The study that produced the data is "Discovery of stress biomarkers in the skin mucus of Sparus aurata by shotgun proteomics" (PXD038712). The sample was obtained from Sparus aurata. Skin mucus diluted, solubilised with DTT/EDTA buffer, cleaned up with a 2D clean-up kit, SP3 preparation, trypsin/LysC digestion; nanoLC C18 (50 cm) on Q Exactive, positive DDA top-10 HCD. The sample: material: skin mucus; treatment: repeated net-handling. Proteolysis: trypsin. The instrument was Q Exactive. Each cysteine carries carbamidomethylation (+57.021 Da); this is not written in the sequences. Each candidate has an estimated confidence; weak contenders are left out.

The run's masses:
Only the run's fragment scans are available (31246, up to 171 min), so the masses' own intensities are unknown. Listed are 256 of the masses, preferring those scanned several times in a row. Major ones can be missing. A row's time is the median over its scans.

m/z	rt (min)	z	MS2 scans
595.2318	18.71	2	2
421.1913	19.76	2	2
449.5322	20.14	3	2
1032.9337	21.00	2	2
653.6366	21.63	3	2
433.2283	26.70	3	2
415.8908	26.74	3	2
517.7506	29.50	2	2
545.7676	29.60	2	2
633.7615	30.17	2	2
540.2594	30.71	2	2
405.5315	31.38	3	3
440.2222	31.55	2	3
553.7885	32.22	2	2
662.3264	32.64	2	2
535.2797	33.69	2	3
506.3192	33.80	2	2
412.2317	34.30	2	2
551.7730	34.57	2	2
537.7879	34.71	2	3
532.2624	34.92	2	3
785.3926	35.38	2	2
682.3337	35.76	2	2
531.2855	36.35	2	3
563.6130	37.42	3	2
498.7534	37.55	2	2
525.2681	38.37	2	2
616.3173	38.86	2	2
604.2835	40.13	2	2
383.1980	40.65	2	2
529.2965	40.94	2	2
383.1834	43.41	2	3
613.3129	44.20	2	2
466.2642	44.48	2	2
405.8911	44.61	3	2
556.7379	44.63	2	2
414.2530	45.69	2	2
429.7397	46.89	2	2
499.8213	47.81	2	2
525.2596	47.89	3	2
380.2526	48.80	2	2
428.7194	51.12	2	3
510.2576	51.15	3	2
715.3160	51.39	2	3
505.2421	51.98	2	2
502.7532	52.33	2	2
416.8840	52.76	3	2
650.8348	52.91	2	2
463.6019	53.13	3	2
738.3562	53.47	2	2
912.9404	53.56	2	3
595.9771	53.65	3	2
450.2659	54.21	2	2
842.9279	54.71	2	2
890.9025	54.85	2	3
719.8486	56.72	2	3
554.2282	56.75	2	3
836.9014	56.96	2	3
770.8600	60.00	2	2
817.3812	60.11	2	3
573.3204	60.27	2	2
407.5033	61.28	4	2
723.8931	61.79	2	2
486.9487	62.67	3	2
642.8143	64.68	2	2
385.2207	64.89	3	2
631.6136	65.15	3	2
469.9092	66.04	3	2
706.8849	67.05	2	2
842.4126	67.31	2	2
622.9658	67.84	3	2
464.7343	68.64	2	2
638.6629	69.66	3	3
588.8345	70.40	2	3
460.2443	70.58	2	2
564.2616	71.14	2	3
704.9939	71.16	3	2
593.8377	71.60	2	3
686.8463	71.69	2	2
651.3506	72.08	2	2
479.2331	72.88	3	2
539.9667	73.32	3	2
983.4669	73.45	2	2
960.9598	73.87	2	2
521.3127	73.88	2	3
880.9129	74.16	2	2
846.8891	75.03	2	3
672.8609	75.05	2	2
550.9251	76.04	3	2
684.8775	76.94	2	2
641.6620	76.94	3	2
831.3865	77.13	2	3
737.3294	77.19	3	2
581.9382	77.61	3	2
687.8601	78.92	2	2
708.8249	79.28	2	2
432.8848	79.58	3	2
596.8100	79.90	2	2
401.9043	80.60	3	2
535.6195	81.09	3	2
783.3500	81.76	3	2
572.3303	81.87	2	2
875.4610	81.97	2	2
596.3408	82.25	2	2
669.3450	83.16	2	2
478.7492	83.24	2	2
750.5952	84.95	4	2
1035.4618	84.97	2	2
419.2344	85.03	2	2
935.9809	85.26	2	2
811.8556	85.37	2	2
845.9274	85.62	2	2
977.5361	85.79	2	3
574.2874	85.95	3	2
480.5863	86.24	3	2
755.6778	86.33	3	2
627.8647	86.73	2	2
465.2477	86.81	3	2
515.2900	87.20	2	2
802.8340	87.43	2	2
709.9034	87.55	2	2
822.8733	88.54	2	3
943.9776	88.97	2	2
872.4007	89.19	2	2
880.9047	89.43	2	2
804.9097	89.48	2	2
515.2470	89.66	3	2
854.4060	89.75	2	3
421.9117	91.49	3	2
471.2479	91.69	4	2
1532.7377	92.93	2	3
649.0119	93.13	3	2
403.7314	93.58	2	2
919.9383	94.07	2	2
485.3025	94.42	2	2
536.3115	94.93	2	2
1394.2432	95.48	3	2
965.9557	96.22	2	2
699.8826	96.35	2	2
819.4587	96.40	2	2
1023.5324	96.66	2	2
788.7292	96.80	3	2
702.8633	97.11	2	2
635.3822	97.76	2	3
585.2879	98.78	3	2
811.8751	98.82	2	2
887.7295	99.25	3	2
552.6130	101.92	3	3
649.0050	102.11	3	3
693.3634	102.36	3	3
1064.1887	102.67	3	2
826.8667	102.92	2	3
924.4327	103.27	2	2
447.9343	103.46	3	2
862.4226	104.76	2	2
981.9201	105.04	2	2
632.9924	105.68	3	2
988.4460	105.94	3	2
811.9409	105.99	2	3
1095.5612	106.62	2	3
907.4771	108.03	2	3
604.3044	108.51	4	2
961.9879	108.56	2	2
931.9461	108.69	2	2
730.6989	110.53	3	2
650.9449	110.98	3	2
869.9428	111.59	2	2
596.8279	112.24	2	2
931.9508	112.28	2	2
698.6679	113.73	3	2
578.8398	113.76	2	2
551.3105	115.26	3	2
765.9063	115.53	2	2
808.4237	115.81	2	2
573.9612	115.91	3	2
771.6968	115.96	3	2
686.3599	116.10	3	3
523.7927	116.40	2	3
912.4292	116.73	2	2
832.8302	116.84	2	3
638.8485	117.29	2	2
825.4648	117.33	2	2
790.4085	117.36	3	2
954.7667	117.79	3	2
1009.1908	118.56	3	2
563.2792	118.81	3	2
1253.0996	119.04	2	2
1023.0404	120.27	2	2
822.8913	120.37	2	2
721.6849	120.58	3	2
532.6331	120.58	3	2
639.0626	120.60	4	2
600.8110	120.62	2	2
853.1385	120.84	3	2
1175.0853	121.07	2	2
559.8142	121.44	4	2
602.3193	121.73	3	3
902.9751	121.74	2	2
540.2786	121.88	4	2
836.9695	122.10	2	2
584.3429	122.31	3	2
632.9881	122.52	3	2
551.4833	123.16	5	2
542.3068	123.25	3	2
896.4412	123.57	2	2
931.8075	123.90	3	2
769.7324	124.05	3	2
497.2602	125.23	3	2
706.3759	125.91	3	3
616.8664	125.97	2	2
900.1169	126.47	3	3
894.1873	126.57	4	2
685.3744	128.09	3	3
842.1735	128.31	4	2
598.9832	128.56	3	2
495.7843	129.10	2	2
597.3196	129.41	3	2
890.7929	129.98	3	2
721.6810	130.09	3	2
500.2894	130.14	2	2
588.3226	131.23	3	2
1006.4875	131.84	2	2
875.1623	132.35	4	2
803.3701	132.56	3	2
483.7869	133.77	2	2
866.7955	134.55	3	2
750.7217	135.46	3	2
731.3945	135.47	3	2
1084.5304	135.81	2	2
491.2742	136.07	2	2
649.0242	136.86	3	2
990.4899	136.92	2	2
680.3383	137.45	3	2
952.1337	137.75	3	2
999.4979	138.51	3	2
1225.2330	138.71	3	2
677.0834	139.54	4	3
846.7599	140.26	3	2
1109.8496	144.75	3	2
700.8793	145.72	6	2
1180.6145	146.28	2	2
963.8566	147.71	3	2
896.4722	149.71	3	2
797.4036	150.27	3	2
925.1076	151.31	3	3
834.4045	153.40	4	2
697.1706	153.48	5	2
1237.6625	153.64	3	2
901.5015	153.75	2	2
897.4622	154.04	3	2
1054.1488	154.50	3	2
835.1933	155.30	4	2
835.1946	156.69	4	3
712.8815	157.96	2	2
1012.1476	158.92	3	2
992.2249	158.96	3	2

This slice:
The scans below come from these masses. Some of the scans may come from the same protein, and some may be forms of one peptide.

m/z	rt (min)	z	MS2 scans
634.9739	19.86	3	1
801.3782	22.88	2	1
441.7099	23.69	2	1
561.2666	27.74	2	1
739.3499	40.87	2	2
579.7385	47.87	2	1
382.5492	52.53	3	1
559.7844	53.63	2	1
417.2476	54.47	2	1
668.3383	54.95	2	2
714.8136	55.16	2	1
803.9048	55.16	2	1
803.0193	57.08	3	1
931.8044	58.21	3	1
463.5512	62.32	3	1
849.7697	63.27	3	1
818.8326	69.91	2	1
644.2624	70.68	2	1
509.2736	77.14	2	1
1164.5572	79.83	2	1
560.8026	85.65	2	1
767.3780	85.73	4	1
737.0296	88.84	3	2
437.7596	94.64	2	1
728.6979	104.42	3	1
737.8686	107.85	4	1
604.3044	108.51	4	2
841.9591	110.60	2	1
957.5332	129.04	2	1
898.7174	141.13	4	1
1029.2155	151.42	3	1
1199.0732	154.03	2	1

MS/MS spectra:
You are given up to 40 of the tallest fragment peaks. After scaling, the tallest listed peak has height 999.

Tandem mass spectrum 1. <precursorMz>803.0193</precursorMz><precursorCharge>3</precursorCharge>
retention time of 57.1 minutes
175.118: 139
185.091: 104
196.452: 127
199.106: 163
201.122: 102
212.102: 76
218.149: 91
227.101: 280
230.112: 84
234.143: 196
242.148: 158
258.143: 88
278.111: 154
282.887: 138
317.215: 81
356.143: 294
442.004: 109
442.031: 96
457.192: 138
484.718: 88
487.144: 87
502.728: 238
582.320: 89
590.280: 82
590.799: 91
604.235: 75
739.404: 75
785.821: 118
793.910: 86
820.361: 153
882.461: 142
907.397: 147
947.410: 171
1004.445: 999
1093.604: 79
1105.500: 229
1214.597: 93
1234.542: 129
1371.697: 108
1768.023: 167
Rank 1: LQSCDLTEPEETPSTEADEQK
Certainty: fairly confident, 90%
Marked peaks: internal PS = 185.091, internal TP = 199.106, internal EP = 227.101, b2 = 242.148, y2-NH3 = 258.143, internal EPE = 356.143, internal TEPE = 457.192, y9²⁺ = 502.728, y5 = 590.280, b5 = 604.235, y7 = 820.361, y8 = 907.397, b8 = 947.410, y9 = 1004.445, y10 = 1105.500, y11 = 1234.542

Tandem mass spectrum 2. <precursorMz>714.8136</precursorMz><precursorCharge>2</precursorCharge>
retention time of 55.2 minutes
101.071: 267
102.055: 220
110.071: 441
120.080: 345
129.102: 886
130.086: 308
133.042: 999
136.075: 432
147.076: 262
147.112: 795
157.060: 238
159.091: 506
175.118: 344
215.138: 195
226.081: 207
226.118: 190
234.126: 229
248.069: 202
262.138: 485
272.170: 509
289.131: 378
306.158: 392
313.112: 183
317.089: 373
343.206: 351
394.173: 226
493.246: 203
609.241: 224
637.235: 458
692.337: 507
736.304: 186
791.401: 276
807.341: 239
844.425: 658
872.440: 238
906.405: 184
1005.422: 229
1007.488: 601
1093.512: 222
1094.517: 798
Rank 1: SSCSYEPQFAPR
Certainty: confident, 99%
Marked peaks: imm(Q) = 101.071, imm(E) = 102.055, imm(F) = 120.080, imm(C(cam)) = 133.042, imm(Y) = 136.075, a2 = 147.076, b2-H2O = 157.060, y1 = 175.118, y2 = 272.170, b3-H2O = 317.089, y3 = 343.206, y7 = 844.425, y8 = 1007.488, y9 = 1094.517

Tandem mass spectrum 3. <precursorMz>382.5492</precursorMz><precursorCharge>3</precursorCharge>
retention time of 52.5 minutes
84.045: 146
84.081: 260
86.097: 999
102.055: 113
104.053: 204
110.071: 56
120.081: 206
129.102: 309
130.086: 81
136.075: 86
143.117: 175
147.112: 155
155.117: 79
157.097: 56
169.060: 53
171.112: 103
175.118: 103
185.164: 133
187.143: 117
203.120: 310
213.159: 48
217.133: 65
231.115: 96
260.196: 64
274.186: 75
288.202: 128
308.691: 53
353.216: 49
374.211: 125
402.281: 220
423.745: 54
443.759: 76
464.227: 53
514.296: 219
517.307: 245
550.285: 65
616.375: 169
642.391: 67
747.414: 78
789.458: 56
Rank 1: EGLVMVDVRK
Certainty: confident, 99%
Marked peaks: imm(E-H2O) = 84.045, imm(K-NH3) = 84.081, imm(L/I) = 86.097, a1 = 102.055, imm(M) = 104.053, y1-H2O = 129.102, y1-NH3 = 130.086, internal GL-CO = 143.117, y1 = 147.112, b2-H2O = 169.060, internal GL = 171.112, internal LV-CO = 185.164, internal VM-CO = 203.120, internal LV = 213.159, internal VM = 231.115, y5²⁺ = 308.691, y6²⁺ = 374.211, y3 = 402.281, y7²⁺ = 423.745, y4 = 517.307, y5 = 616.375, y6 = 747.414

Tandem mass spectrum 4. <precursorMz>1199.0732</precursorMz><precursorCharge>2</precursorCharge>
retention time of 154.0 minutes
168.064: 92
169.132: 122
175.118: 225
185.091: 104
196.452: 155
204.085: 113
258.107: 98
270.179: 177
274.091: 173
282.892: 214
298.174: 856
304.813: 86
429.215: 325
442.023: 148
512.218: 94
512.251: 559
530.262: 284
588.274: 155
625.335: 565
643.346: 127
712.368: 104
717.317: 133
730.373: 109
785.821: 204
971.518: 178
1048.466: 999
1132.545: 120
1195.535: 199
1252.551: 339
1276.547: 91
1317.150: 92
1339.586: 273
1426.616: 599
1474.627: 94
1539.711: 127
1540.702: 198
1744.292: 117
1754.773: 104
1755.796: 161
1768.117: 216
Rank 1: (+42.01)-AALMTLSQLSSGFPAYESYYR
Certainty: confident, 99%
Marked peaks: y1 = 175.118, b2 = 185.091, a3 = 270.179, b3 = 298.174, b4 = 429.215, b5-H2O = 512.251, b5 = 530.262, y4 = 588.274, b6-H2O = 625.335, b6 = 643.346, b7-H2O = 712.368, y5 = 717.317, b7 = 730.373, b9 = 971.518, y8 = 1048.466, y9 = 1195.535, y10 = 1252.551, y11 = 1339.586, y12 = 1426.616, y13 = 1539.711, y13 13C = 1540.702

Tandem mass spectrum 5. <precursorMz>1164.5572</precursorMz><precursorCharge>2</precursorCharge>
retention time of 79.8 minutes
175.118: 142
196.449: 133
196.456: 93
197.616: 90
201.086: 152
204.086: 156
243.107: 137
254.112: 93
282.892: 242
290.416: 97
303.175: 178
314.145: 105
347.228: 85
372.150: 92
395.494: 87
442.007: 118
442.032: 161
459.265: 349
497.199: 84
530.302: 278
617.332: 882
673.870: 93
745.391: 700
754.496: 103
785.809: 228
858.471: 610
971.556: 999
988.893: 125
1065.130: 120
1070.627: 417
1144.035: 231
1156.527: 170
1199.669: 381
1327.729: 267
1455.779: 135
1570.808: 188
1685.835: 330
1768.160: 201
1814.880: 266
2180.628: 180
Rank 1: AEANQEDDQQEVLLQSAGVQR
Certainty: confident, 99%
Marked peaks: y1 = 175.118, b2 = 201.086, internal NQ = 243.107, b3-H2O = 254.112, y2 = 303.175, internal ANQ = 314.145, internal NQE = 372.150, y4 = 459.265, b5-NH3 = 497.199, y5 = 530.302, y6 = 617.332, y7 = 745.391, y8 = 858.471, y9 = 971.556, y10 = 1070.627, y11 = 1199.669, y12 = 1327.729, y13 = 1455.779, y14 = 1570.808, y15 = 1685.835, y16 = 1814.880

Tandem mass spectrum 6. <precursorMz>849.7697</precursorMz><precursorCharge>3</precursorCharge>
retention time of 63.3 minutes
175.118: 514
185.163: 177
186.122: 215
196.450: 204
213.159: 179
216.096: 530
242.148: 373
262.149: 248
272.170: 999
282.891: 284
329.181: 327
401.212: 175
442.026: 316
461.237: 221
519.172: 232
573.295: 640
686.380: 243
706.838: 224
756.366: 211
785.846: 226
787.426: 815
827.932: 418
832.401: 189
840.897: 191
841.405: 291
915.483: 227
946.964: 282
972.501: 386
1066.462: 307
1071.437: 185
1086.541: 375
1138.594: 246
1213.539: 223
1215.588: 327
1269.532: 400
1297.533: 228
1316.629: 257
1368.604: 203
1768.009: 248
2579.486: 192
Rank 1: LQGKPEPPPDGLTENGQTITAEPR with an M+2 precursor
Certainty: confident, 99%
Marked peaks: y1 = 175.118, internal GK = 186.122, b2 = 242.148, y2 = 272.170, y3 = 401.212, y5 = 573.295, y6 = 686.380, y7 = 787.426, y16-NH3²⁺ = 841.405, y8 = 915.483, y18²⁺ = 946.964, y9 = 972.501, y10 = 1086.541, y11 = 1215.588, y12 = 1316.629

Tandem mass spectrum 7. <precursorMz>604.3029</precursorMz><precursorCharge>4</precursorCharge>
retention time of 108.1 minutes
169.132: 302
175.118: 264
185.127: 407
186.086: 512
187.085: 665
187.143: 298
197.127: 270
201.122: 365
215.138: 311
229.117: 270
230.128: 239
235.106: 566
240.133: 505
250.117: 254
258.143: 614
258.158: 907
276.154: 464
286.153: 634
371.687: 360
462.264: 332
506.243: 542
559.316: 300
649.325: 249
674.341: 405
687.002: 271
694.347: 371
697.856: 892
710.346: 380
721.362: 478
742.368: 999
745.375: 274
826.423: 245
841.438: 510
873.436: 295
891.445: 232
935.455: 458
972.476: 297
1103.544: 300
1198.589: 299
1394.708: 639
Rank 1: VWANYEEKPVEEVVHVTEEK
Certainty: confident, 99%
Marked peaks: internal PV-CO = 169.132, internal AN = 186.086, internal PV = 197.127, internal VT = 201.122, internal VE = 229.117, y2-H2O = 258.143, a2 = 258.158, y2 = 276.154, b2 = 286.153, y6²⁺ = 371.687, y4 = 506.243, y11²⁺ = 649.325, y12²⁺ = 697.856, y18³⁺ = 710.346, y6 = 742.368, y14²⁺ = 826.423, y7 = 841.438, y16²⁺ = 972.476, y10 = 1198.589, y12 = 1394.708

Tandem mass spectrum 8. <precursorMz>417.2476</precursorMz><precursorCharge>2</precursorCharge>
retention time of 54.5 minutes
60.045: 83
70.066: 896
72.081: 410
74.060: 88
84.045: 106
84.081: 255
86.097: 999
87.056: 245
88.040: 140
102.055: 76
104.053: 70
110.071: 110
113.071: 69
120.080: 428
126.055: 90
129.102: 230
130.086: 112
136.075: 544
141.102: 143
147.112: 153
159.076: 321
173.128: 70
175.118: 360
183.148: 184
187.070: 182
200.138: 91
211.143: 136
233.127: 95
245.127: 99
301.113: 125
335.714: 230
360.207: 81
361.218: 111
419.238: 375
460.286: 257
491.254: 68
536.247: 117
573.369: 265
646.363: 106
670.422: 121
Rank 1: YPLVSVR
Certainty: confident, 99%
Marked peaks: imm(S) = 60.045, imm(P) = 70.066, imm(V) = 72.081, imm(L/I) = 86.097, imm(Y) = 136.075, y1 = 175.118, internal PL-CO = 183.148, internal PL = 211.143, a2 = 233.127, y6²⁺ = 335.714, y3 = 361.218, y4 = 460.286, y5 = 573.369, y6 = 670.422

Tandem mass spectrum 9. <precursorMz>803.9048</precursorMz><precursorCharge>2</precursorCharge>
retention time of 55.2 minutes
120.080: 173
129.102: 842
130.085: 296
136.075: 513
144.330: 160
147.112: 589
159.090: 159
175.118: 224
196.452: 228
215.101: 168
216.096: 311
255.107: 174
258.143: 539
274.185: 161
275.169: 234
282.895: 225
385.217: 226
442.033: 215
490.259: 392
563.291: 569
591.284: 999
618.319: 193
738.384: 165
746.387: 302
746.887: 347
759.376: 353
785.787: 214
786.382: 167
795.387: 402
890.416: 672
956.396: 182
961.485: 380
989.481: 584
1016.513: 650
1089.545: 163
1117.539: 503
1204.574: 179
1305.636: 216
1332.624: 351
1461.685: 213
Rank 1: DRYGVPAMVQSQQK
Certainty: confident, 99%
Marked peaks: y1-H2O = 129.102, y1-NH3 = 130.085, imm(Y) = 136.075, y1 = 147.112, internal QS = 216.096, b2-NH3 = 255.107, y2-NH3 = 258.143, y2 = 275.169, y3-H2O = 385.217, y4 = 490.259, a5 = 563.291, b5 = 591.284, y5 = 618.319, y13²⁺ = 746.387, y13²⁺ 13C = 746.887, b7 = 759.376, parent-NH3²⁺ = 795.387, b8 = 890.416, a9 = 961.485, b9 = 989.481, y9 = 1016.513, a10 = 1089.545, b10 = 1117.539, b11 = 1204.574, b12 = 1332.624

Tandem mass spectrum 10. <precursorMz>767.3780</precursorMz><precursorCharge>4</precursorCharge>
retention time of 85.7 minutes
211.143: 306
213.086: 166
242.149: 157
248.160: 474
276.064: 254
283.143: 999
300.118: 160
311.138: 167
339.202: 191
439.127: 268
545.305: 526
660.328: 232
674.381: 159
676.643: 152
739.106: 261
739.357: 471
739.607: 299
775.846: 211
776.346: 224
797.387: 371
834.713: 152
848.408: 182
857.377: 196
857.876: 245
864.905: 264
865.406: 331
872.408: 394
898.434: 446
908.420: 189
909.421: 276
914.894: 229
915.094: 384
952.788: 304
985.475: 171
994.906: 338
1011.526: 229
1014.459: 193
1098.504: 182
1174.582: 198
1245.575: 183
Rank 1: LPLQLEDAVRPDGEGEEEGRATVNQDTK
Certainty: tentative, 60%
Marked peaks: b2 = 211.143, y2 = 248.160, y27⁴⁺ = 739.106, y27⁴⁺ 13C = 739.357, y27⁴⁺ 13C2 = 739.607, y23³⁺ = 834.713, y24³⁺ = 872.408, y25³⁺ = 915.094, y26³⁺ = 952.788

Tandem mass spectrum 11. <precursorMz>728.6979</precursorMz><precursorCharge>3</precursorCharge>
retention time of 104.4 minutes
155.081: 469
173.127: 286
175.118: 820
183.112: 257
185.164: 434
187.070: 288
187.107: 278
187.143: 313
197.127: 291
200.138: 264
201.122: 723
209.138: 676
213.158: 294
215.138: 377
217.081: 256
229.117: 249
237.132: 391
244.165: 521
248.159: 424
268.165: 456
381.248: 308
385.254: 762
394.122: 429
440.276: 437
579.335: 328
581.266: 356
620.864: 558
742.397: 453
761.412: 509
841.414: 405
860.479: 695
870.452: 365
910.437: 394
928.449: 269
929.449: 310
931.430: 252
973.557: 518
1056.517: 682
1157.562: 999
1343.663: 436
Rank 1: HVGTDAFLSVTGEQYGHPIR
Certainty: confident, 99%
Marked peaks: internal LS-CO = 173.127, y1 = 175.118, internal LS-H2O = 183.112, internal DA = 187.070, internal SV = 187.107, internal LS = 201.122, a2 = 209.138, internal TD = 217.081, b2 = 237.132, y3 = 385.254, y5 = 579.335, b6 = 581.266, y6 = 742.397, b8 = 841.414, y7 = 870.452, b9-H2O = 910.437, b9 = 928.449, b9 13C = 929.449, y9 = 1056.517, y10 = 1157.562, y12 = 1343.663

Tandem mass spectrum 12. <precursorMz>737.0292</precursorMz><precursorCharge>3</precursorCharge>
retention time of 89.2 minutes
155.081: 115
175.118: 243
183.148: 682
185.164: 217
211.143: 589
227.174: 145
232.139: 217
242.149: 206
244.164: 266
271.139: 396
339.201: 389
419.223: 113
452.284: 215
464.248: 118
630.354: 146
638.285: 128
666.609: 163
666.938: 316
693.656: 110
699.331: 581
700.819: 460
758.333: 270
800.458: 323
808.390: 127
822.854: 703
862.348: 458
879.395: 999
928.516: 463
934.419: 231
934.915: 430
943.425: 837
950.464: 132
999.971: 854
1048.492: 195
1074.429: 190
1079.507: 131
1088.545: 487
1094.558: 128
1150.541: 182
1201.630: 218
Rank 1: LPLQLEDAVRPDGEGEEEGR
Certainty: confident, 99%
Marked peaks: y1 = 175.118, a2 = 183.148, b2 = 211.143, y2 = 232.139, internal LQ = 242.149, internal PLQ = 339.201, b4 = 452.284, y19³⁺ = 699.331, y13²⁺ = 700.819, y14²⁺ = 758.333, y15²⁺ = 822.854, y8 = 862.348, y16²⁺ = 879.395, y17-H2O²⁺ = 934.419, y17-NH3²⁺ = 934.915, y17²⁺ = 943.425, y18²⁺ = 999.971, y19²⁺ = 1048.492, y10 = 1074.429

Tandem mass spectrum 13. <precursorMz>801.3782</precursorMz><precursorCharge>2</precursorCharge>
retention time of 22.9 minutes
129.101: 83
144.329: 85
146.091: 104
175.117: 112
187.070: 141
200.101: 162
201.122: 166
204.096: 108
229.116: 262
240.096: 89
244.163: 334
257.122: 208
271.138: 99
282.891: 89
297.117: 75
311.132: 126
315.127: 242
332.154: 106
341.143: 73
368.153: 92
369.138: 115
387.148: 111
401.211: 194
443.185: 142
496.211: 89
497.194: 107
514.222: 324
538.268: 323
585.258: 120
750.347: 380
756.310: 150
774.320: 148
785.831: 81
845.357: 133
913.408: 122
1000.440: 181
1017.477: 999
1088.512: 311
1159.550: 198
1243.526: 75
Rank 1: DAQQAAPSSDSNSVPK
Certainty: fairly confident, 90%
Marked peaks: y1-H2O = 129.101, b2 = 187.070, internal AQ = 200.101, y2 = 244.163, internal QQ = 257.122, internal QAA = 271.138, b3-H2O = 297.117, b3 = 315.127, internal PSSD = 387.148, b4 = 443.185, b5-H2O = 496.211, b5-NH3 = 497.194, b5 = 514.222, b6 = 585.258, y10 = 1017.477, y11 = 1088.512, y12 = 1159.550

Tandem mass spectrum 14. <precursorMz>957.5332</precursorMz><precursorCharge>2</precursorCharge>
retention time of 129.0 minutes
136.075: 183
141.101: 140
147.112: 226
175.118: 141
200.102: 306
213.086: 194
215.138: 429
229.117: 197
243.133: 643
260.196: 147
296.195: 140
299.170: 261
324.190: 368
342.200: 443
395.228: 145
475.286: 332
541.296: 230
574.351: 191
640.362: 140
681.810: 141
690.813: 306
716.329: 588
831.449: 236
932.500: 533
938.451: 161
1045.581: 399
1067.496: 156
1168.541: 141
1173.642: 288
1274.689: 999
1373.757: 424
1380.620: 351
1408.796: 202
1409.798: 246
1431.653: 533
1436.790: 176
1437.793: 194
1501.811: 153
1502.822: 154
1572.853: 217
Rank 1: ELVAQVTQLTEQVNTLK
Certainty: confident, 99%
Marked peaks: y1 = 147.112, internal AQ = 200.102, a2 = 215.138, b2 = 243.133, y2 = 260.196, internal VAQ = 299.170, b3-H2O = 324.190, b3 = 342.200, b4-H2O = 395.228, y4 = 475.286, b5 = 541.296, y5 = 574.351, b6 = 640.362, y7 = 831.449, y8 = 932.500, y9 = 1045.581, y10 = 1173.642, y11 = 1274.689, y12 = 1373.757, y13 = 1501.811, y13 13C = 1502.822, y14 = 1572.853

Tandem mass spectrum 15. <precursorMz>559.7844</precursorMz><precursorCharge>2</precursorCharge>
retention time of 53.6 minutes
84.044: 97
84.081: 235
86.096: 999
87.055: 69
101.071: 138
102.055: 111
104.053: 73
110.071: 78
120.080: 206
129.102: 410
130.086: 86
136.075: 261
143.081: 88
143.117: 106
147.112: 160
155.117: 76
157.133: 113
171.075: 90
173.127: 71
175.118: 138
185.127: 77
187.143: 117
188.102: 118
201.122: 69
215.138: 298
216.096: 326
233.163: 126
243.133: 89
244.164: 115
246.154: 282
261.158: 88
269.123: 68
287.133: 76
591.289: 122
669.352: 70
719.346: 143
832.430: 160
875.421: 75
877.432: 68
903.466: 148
Rank 1: NTALQMVDAR
Certainty: confident, 99%
Marked peaks: imm(Q-NH3) = 84.044, imm(L/I) = 86.096, a1 = 87.055, imm(Q) = 101.071, imm(M) = 104.053, internal AL-CO = 157.133, y1 = 175.118, internal AL = 185.127, a2 = 188.102, b2 = 216.096, y2 = 246.154, b3-H2O = 269.123, b3 = 287.133, y5 = 591.289, y6 = 719.346, y7 = 832.430, y8 = 903.466

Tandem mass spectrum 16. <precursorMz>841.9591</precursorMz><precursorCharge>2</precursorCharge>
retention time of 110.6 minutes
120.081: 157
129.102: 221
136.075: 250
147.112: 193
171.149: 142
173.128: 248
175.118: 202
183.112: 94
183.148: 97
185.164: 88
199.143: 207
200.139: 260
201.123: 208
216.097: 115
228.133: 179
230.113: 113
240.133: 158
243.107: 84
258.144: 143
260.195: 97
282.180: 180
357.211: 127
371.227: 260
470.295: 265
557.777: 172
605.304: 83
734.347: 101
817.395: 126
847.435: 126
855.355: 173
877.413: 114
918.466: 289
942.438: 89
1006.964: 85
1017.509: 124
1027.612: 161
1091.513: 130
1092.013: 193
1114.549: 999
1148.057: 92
Rank 1: VVVTGLPPSGSWQDLK
Certainty: fairly confident, 90%
Marked peaks: y1-H2O = 129.102, y1 = 147.112, a2 = 171.149, b2 = 199.143, internal VTG-H2O = 240.133, internal VTG = 258.144, y2 = 260.195, y3-H2O = 357.211, internal VTGL = 371.227, y10²⁺ = 557.777, y10 = 1114.549

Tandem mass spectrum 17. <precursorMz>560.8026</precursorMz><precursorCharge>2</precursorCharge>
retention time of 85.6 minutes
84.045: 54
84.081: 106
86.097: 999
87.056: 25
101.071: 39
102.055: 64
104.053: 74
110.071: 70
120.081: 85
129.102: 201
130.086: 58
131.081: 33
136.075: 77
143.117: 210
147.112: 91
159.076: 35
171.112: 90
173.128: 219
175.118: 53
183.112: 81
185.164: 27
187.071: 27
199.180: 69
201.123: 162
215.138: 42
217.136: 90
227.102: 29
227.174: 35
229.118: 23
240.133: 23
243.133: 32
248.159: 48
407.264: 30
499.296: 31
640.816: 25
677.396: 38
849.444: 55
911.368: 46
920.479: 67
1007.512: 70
Rank 1: ISAGDAAQFLK
Certainty: confident, 99%
Marked peaks: imm(Q-NH3) = 84.045, imm(K-NH3) = 84.081, imm(L/I) = 86.097, imm(Q) = 101.071, imm(F) = 120.081, y1-H2O = 129.102, y1-NH3 = 130.086, internal SA-CO = 131.081, y1 = 147.112, internal SA = 159.076, a2 = 173.128, b2-H2O = 183.112, internal DA = 187.071, b2 = 201.123, y3 = 407.264, y6 = 677.396, y8 = 849.444, y9 = 920.479, y10 = 1007.512

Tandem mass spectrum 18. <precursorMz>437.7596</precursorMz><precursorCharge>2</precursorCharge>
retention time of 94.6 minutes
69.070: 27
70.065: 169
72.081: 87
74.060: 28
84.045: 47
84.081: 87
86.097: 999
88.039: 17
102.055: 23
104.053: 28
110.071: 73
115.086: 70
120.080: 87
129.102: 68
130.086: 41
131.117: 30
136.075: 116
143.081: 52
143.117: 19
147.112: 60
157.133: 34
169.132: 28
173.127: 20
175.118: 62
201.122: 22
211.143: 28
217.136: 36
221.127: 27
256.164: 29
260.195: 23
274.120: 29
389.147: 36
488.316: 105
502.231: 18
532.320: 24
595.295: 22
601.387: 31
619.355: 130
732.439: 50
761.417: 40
Rank 1: ICLDILK
Certainty: leaning, 80%
Marked peaks: imm(K-NH3) = 84.081, imm(L/I) = 86.097, imm(D) = 88.039, y1-H2O = 129.102, y1-NH3 = 130.086, y1 = 147.112, y2 = 260.195, b2 = 274.120, internal CLD = 389.147, b4 = 502.231, y5 = 601.387, y6 = 761.417
Probably co-isolated: AAIMSLLR/2 at m/z 437.76, with b2 = 143.081, y1 = 175.118, b3 = 256.164, y4 = 488.316, y5 = 619.355, y6 = 732.439

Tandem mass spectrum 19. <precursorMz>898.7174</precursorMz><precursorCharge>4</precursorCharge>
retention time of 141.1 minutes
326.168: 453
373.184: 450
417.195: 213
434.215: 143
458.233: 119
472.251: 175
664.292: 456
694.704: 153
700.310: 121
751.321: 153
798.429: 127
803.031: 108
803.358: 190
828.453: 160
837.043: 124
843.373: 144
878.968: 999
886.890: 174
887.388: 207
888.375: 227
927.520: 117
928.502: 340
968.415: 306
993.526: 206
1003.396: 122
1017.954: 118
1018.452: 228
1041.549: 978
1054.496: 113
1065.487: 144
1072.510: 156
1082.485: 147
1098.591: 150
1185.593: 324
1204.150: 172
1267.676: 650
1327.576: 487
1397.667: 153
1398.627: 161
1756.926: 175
Rank 1: SLLDESKPDSIPDLPEVPTSILRPSGELSVTGDK
Certainty: tentative, 60%
Marked peaks: internal IPD = 326.168, y20³⁺ = 694.704, y17²⁺ = 878.968, y18²⁺ = 928.502, y20²⁺ = 1041.549, b10-H2O = 1054.496, b10 = 1072.510, b11 = 1185.593, b13 = 1397.667, y17 = 1756.926
Probably co-isolated: IATPFQVYSWTAPQVDHAMDCVR/3 at m/z 898.09, with y3 = 434.215, y6 = 751.321, y7 = 888.375, y8 = 1003.396, y11 = 1327.576

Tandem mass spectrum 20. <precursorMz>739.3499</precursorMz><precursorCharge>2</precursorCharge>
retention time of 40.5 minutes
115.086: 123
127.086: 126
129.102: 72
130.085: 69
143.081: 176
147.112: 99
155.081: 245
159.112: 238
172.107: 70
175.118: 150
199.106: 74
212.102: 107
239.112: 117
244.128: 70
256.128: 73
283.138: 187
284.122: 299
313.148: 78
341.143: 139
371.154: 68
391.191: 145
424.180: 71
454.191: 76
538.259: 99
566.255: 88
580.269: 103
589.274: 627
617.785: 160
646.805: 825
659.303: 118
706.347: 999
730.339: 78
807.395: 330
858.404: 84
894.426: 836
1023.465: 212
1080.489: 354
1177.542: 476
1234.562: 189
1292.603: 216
Rank 1: AATGPGESTPAFSER
Certainty: confident, 99%
Marked peaks: a2 = 115.086, internal GP-CO = 127.086, b2 = 143.081, internal GP = 155.081, y1 = 175.118, internal TP = 199.106, internal GPG = 212.102, b3 = 244.128, internal TGP = 256.128, b4-H2O = 283.138, internal PGE = 284.122, internal TGPG = 313.148, internal GPGE = 341.143, internal PGES = 371.154, y3 = 391.191, y4 = 538.259, b7-H2O = 566.255, y11-H2O²⁺ = 580.269, y11²⁺ = 589.274, y12²⁺ = 617.785, y13-H2O²⁺ = 659.303, y6 = 706.347, parent-H2O²⁺ = 730.339, y7 = 807.395, y8 = 894.426, y9 = 1023.465, y10 = 1080.489, y11 = 1177.542, y12 = 1234.562

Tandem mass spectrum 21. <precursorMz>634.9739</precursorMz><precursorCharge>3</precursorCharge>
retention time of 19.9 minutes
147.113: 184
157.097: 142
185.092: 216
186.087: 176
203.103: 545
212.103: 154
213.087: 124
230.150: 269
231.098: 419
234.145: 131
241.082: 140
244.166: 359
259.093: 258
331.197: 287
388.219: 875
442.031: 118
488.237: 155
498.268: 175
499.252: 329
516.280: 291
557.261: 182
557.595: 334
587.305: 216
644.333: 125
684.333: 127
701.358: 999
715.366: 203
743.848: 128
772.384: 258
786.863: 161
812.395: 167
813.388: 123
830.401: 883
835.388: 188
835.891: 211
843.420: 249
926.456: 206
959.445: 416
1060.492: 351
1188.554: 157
Rank 1: TKEEVQGATEEGQQGPSK
Certainty: confident, 99%
Marked peaks: y1 = 147.113, y3-H2O²⁺ = 157.097, internal PS = 185.092, internal QG = 186.087, internal TE-CO = 203.103, internal TE-H2O = 213.087, b2 = 230.150, internal TE = 231.098, y2 = 234.145, internal EE-H2O = 241.082, internal EE = 259.093, y3 = 331.197, y4 = 388.219, b4 = 488.237, y5-H2O = 498.268, y5-NH3 = 499.252, y5 = 516.280, y11-H2O²⁺ = 557.261, b5 = 587.305, y6 = 644.333, y7-NH3 = 684.333, y7 = 701.358, b6 = 715.366, b7 = 772.384, b15²⁺ = 786.863, y8-H2O = 812.395, y8 = 830.401, b16²⁺ = 835.388, b16²⁺ 13C = 835.891, b8 = 843.420, b9-H2O = 926.456, y9 = 959.445, y10 = 1060.492, y12 = 1188.554

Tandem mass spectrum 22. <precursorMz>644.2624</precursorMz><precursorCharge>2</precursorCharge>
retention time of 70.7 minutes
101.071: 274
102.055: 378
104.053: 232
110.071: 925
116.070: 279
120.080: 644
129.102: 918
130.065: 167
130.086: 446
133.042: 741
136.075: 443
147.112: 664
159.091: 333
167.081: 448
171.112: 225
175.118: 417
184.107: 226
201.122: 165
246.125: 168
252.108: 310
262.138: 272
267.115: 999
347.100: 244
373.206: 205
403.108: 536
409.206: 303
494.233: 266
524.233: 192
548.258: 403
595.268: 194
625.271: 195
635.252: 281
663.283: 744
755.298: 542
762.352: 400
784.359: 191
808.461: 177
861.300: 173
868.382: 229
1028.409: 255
Rank 1: QMCICADFDK
Certainty: confident, 99%
Marked peaks: a1 = 101.071, imm(M) = 104.053, imm(F) = 120.080, y1-H2O = 129.102, y1-NH3 = 130.086, imm(C(cam)) = 133.042, y1 = 147.112, y2 = 262.138, internal CAD = 347.100, b3-NH3 = 403.108, y3 = 409.206, y4 = 524.233, y5 = 595.268, parent-H2O²⁺ = 635.252, y6 = 755.298, b7-H2O = 861.300, y7 = 868.382, y8 = 1028.409

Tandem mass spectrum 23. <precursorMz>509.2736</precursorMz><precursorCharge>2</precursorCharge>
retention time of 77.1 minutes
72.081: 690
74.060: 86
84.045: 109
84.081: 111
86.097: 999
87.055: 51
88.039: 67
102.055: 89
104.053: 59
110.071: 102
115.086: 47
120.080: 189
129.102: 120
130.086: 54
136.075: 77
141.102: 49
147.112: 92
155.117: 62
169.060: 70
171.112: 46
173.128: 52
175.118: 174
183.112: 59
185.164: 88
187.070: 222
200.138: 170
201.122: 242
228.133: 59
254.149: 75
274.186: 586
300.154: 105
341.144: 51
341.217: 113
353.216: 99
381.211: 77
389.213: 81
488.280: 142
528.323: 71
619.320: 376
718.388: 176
Compared with scan 3, the neutral mass is about 128.09 Da lighter. Moved by the same mass: that scan's y3 to 274.186 (y2 here), y4 to 389.213 (y3 here), y5 to 488.280 (y4 here), y6 to 619.320 (y5 here).
Rank 1: EGLVMVDVR
Certainty: confident, 99%
Marked peaks: imm(V) = 72.081, imm(E-H2O) = 84.045, imm(L/I) = 86.097, imm(D) = 88.039, a1 = 102.055, imm(M) = 104.053, b2-H2O = 169.060, internal GL = 171.112, y1 = 175.118, b2 = 187.070, y2 = 274.186, b3 = 300.154, b4-H2O = 381.211, y3 = 389.213, y4 = 488.280, y5 = 619.320, y6 = 718.388

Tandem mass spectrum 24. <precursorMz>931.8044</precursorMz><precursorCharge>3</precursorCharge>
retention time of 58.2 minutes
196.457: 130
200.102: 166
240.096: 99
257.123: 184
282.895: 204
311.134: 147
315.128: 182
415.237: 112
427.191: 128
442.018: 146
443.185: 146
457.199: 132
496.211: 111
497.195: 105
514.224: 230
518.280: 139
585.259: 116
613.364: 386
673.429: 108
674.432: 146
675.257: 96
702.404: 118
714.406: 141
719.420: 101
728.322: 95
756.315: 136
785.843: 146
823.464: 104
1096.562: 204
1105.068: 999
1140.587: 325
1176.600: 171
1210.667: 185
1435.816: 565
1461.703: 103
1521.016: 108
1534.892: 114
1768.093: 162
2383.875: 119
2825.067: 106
Relative to scan 13, the neutral mass is about 1191.65 Da heavier. The peaks in common include that scan's b3, b4, b5 and b6. Moved by the same mass: that scan's y2 to 1435.816 (y14 here).
Rank 1: DAQQAAPSSDSNSVPKPTAQVTPAGLQK
Certainty: fairly confident, 90%
Marked peaks: internal AQ = 200.102, internal QQ = 257.123, b3 = 315.128, b4 = 443.185, b5-H2O = 496.211, b5-NH3 = 497.195, b5 = 514.224, b6 = 585.259, y6 = 613.364, y7 = 714.406, y22-NH3²⁺ = 1096.562, y22²⁺ = 1105.068, y23²⁺ = 1140.587, y12 = 1210.667, y14 = 1435.816, y15 = 1534.892

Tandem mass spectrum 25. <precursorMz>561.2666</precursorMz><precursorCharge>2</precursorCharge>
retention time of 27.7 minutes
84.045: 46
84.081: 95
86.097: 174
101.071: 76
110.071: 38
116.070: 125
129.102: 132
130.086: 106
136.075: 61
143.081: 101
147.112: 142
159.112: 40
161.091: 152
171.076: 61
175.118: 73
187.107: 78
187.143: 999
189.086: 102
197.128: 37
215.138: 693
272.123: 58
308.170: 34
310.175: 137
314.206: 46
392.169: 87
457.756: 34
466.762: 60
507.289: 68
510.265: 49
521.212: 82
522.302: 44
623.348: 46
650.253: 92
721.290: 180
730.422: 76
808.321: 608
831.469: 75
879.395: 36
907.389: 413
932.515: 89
Rank 1: TLVSAEEGCR
Certainty: confident, 99%
Marked peaks: imm(E-H2O) = 84.045, imm(L/I) = 86.097, internal VS-CO = 159.112, y1 = 175.118, internal VS = 187.107, a2 = 187.143, b2-H2O = 197.128, b2 = 215.138, b3 = 314.206, y3 = 392.169, y4 = 521.212, y5 = 650.253, y6 = 721.290, y7 = 808.321, y8 = 907.389

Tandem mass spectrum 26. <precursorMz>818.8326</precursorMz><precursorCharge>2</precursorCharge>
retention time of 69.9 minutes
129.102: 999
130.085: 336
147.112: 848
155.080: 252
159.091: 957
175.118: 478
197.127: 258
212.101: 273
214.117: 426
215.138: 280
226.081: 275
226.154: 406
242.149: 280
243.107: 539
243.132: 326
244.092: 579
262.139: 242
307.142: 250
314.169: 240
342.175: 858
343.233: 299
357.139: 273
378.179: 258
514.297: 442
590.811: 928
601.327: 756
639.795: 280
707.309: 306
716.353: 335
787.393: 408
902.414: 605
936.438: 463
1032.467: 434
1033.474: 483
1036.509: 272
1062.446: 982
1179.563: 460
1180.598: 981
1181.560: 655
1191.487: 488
Rank 1: GDSWECDADSPELR
Certainty: confident, 99%
Marked peaks: imm(W) = 159.091, y1 = 175.118, y4 = 514.297, y5 = 601.327, y6 = 716.353, y7 = 787.393, y8 = 902.414, y9 = 1062.446, y10 = 1191.487
Probably co-isolated: VNQIGSVTESLQACK/2 at m/z 817.41, with y1 = 147.112, b2 = 214.117, y2 = 307.142, b3 = 342.175, y3 = 378.179, y8 = 936.438, y11 = 1179.563

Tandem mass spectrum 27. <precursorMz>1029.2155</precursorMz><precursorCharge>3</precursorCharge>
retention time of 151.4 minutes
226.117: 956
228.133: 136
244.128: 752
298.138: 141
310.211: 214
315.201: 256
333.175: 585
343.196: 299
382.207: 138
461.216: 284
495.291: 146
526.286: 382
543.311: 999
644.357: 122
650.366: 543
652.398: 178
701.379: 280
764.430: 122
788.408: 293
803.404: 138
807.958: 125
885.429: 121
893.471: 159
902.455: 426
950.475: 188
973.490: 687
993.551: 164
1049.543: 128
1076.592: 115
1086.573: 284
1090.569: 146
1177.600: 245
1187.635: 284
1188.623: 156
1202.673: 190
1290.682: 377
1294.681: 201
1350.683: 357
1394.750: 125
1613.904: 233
Rank 1: GSVVPLVTDPVSIATAEVYTLANSGTPLGEK
Certainty: fairly confident, 90%
Marked peaks: b3-H2O = 226.117, b3 = 244.128, internal VPL = 310.211, a4 = 315.201, y3 = 333.175, b4 = 343.196, y5-NH3 = 526.286, y5 = 543.311, y6 = 644.357, b7 = 652.398, y7 = 701.379, y8 = 788.408, y9-NH3 = 885.429, y9 = 902.455, y10 = 973.490, y11 = 1086.573, y13 = 1350.683
Probably co-isolated: DVTEPLILQVFTQIGPCK/2 at m/z 1029.55, with y4 = 461.216, y7 = 803.404, y8 = 950.475, y9 = 1049.543, y10 = 1177.600, y11 = 1290.682, y14 = 1613.904

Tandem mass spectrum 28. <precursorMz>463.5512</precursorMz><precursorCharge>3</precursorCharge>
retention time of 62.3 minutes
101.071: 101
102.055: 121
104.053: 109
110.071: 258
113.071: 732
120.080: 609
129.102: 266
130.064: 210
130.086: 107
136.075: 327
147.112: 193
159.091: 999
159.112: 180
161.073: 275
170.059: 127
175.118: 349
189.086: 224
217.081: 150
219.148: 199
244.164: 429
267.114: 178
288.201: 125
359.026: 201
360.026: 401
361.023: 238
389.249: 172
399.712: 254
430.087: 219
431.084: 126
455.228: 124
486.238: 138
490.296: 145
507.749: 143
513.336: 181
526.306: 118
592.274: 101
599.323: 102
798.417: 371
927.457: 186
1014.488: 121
Rank 1: GMWSEGGGTHTIR
Certainty: confident, 99%
Marked peaks: imm(E) = 102.055, imm(M) = 104.053, imm(H) = 110.071, imm(W) = 159.091, a2 = 161.073, y1 = 175.118, y2 = 288.201, y3 = 389.249, y8²⁺ = 399.712, y9-H2O²⁺ = 455.228, y10²⁺ = 507.749, y4 = 526.306, y11-NH3²⁺ = 592.274, y8 = 798.417, y9 = 927.457, y10 = 1014.488

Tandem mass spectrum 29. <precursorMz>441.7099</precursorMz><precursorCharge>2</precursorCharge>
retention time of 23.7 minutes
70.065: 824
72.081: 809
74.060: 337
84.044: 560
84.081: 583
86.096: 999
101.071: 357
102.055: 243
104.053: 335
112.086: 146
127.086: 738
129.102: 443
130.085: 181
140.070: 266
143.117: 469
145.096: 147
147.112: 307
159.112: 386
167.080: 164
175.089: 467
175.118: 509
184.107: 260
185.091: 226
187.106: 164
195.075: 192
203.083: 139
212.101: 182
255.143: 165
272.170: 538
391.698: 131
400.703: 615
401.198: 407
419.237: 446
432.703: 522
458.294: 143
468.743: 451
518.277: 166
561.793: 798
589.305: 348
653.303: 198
Rank 1: QTSM(+15.99)FPR
Certainty: confident, 99%
Marked peaks: imm(P) = 70.065, imm(T) = 74.060, imm(Q-NH3) = 84.044, a1 = 101.071, imm(M) = 104.053, imm(R-NH3) = 112.086, y1 = 175.118, b2-H2O = 212.101, y2-NH3 = 255.143, y2 = 272.170, y3 = 419.237, parent-H2O²⁺ = 432.703, y5-CH4SO = 589.305, y5 = 653.303

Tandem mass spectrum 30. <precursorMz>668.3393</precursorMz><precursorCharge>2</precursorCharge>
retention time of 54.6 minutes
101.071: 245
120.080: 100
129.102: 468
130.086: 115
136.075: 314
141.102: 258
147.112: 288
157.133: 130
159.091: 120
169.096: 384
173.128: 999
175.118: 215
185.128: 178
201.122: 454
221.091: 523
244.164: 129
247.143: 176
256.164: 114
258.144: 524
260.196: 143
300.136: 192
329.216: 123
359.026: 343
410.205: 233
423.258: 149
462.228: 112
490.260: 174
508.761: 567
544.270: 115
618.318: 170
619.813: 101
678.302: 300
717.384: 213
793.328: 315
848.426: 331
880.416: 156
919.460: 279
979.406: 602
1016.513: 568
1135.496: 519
Against scan 9, the neutral mass is about 271.13 Da lighter. Shared peaks include scan 9's y1, y4, y5 and y9.
Rank 1: YGVPAMVQSQQK
Certainty: confident, 99%
Marked peaks: imm(Q) = 101.071, y1-H2O = 129.102, y1-NH3 = 130.086, imm(Y) = 136.075, y1 = 147.112, b2 = 221.091, y2-NH3 = 258.144, internal PAM = 300.136, y4 = 490.260, y9²⁺ = 508.761, y5 = 618.318, y6 = 717.384, y7 = 848.426, y8 = 919.460, y9 = 1016.513

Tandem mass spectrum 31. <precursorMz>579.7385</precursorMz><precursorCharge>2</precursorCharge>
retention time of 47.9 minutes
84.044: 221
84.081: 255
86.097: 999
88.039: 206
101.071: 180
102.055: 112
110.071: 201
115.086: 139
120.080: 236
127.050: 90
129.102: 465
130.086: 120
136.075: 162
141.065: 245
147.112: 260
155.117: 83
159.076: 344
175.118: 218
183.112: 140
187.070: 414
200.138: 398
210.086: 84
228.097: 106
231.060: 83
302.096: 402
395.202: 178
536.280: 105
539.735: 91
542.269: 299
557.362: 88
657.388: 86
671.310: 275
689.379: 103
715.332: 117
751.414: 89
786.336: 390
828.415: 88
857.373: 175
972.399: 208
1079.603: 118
Rank 1: ADDADEFGYR
Certainty: confident, 99%
Marked peaks: imm(E-H2O) = 84.044, imm(D) = 88.039, imm(E) = 102.055, imm(F) = 120.080, imm(Y) = 136.075, a2 = 159.076, y1 = 175.118, b2 = 187.070, b3 = 302.096, y3 = 395.202, y4 = 542.269, y5 = 671.310, y6 = 786.336, y7 = 857.373, y8 = 972.399

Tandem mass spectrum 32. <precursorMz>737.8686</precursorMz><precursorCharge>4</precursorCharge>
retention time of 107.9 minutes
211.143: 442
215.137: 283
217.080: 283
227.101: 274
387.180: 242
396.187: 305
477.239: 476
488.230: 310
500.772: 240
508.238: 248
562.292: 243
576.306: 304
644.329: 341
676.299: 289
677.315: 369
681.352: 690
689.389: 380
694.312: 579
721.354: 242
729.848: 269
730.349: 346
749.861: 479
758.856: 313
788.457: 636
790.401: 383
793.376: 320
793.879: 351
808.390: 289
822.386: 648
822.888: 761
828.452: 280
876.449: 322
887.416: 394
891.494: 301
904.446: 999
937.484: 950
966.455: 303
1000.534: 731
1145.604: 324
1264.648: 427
Rank 1: FRDTSSPLLSASTSGPDSQWAIRPDEK
Certainty: fairly confident, 90%
Marked peaks: b7-H2O²⁺ = 387.180, b7²⁺ = 396.187, y4 = 488.230, y5 = 644.329, b6-H2O = 676.299, b6 = 694.312, y12²⁺ = 721.354, y13²⁺ = 749.861, y14²⁺ = 793.376, b16-H2O²⁺ = 793.879, y7 = 828.452, a8 = 876.449, y16²⁺ = 887.416, b8 = 904.446, y18²⁺ = 966.455

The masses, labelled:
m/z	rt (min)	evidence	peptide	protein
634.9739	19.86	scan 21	TKEEVQGATEEGQQGPSK	DARS1
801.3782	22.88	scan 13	DAQQAAPSSDSNSVPK	efs
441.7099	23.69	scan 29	QTSM(+15.99)FPR	DARS1
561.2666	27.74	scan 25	TLVSAEEGCR	SND1
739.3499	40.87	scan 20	AATGPGESTPAFSER	SND1
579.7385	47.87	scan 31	ADDADEFGYR	SND1
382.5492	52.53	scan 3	EGLVMVDVRK	SND1
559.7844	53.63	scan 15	NTALQMVDAR	FLAD1
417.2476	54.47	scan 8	YPLVSVR	FLAD1
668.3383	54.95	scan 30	YGVPAMVQSQQK	DARS1
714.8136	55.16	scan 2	SSCSYEPQFAPR	IKBKB
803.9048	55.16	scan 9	DRYGVPAMVQSQQK	DARS1
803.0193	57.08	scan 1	LQSCDLTEPEETPSTEADEQK	WDR4
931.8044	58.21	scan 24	DAQQAAPSSDSNSVPKPTAQVTPAGLQK	efs
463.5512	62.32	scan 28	GMWSEGGGTHTIR	SND1
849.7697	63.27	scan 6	LQGKPEPPPDGLTENGQTITAEPR with an M+2 precursor	efs
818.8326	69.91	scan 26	GDSWECDADSPELR	WDR4
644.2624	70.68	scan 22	QMCICADFDK	DARS1
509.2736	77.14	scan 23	EGLVMVDVR	SND1
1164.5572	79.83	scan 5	AEANQEDDQQEVLLQSAGVQR	ppm1f
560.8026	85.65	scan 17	ISAGDAAQFLK	Epidermal growth factor receptor substrate 15-like 1 (A0A671YVW7)
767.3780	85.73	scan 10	LPLQLEDAVRPDGEGEEEGRATVNQDTK (uncertain)	DARS1, if the peptide is right
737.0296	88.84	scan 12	LPLQLEDAVRPDGEGEEEGR	DARS1
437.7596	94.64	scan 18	ICLDILK (uncertain)	Tripartite motif-containing protein 16-like (A0A671U8V9), if the peptide is right
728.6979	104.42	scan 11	HVGTDAFLSVTGEQYGHPIR	SDF2L1
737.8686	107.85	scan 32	FRDTSSPLLSASTSGPDSQWAIRPDEK	Epidermal growth factor receptor substrate 15-like 1 (A0A671YVW7)
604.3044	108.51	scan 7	VWANYEEKPVEEVVHVTEEK	SND1
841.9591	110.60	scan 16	VVVTGLPPSGSWQDLK	srsf1b
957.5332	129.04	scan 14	ELVAQVTQLTEQVNTLK	MAPRE2
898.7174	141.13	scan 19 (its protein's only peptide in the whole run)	SLLDESKPDSIPDLPEVPTSILRPSGELSVTGDK (uncertain)	CHMP7, if the peptide is right (rests on one peptide)
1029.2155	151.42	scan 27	GSVVPLVTDPVSIATAEVYTLANSGTPLGEK	FLAD1
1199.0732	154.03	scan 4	(+42.01)-AALMTLSQLSSGFPAYESYYR	Epidermal growth factor receptor substrate 15-like 1 (A0A671YVW7)

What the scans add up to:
- Scans 1 and 26: 2 peptides of WD repeat domain 4 (WDR4, A0A671Y2V3). These scans cover residues 224-244 and 324-337 of its 414 residues.
- Scans 3, 7, 20, 23, 25, 28 and 31: 7 peptides of Staphylococcal nuclease domain-containing protein (SND1, A0A671Z3A8). These scans cover residues 162-174, 425-439, 643-652, 658-677, 859-868 and 901-910 of its 911 residues.
- Scans 4, 17 and 32: 3 peptides of Epidermal growth factor receptor substrate 15-like 1 (LOC115572394, A0A671YVW7). These scans cover residues 2-22, 32-42 and 101-127 of its 838 residues.
- Scans 6, 13 and 24: 3 peptides of Embryonal Fyn-associated substrate (efs, A0A671UR42). These scans cover residues 376-403 and 799-822 of its 968 residues.
- Scans 8, 15 and 27: 3 peptides of FAD synthase (FLAD1, A0A671W929). These scans cover residues 220-226, 326-356 and 533-542 of its 564 residues.
- Scans 9, 12, 21, 22, 29 and 30: 6 peptides of Aspartate--tRNA ligase, cytoplasmic (DARS1, A0A671XKG4). These scans cover residues 2-19, 57-70, 182-201, 285-294 and 518-524 of its 531 residues. Scan 10 may belong here too.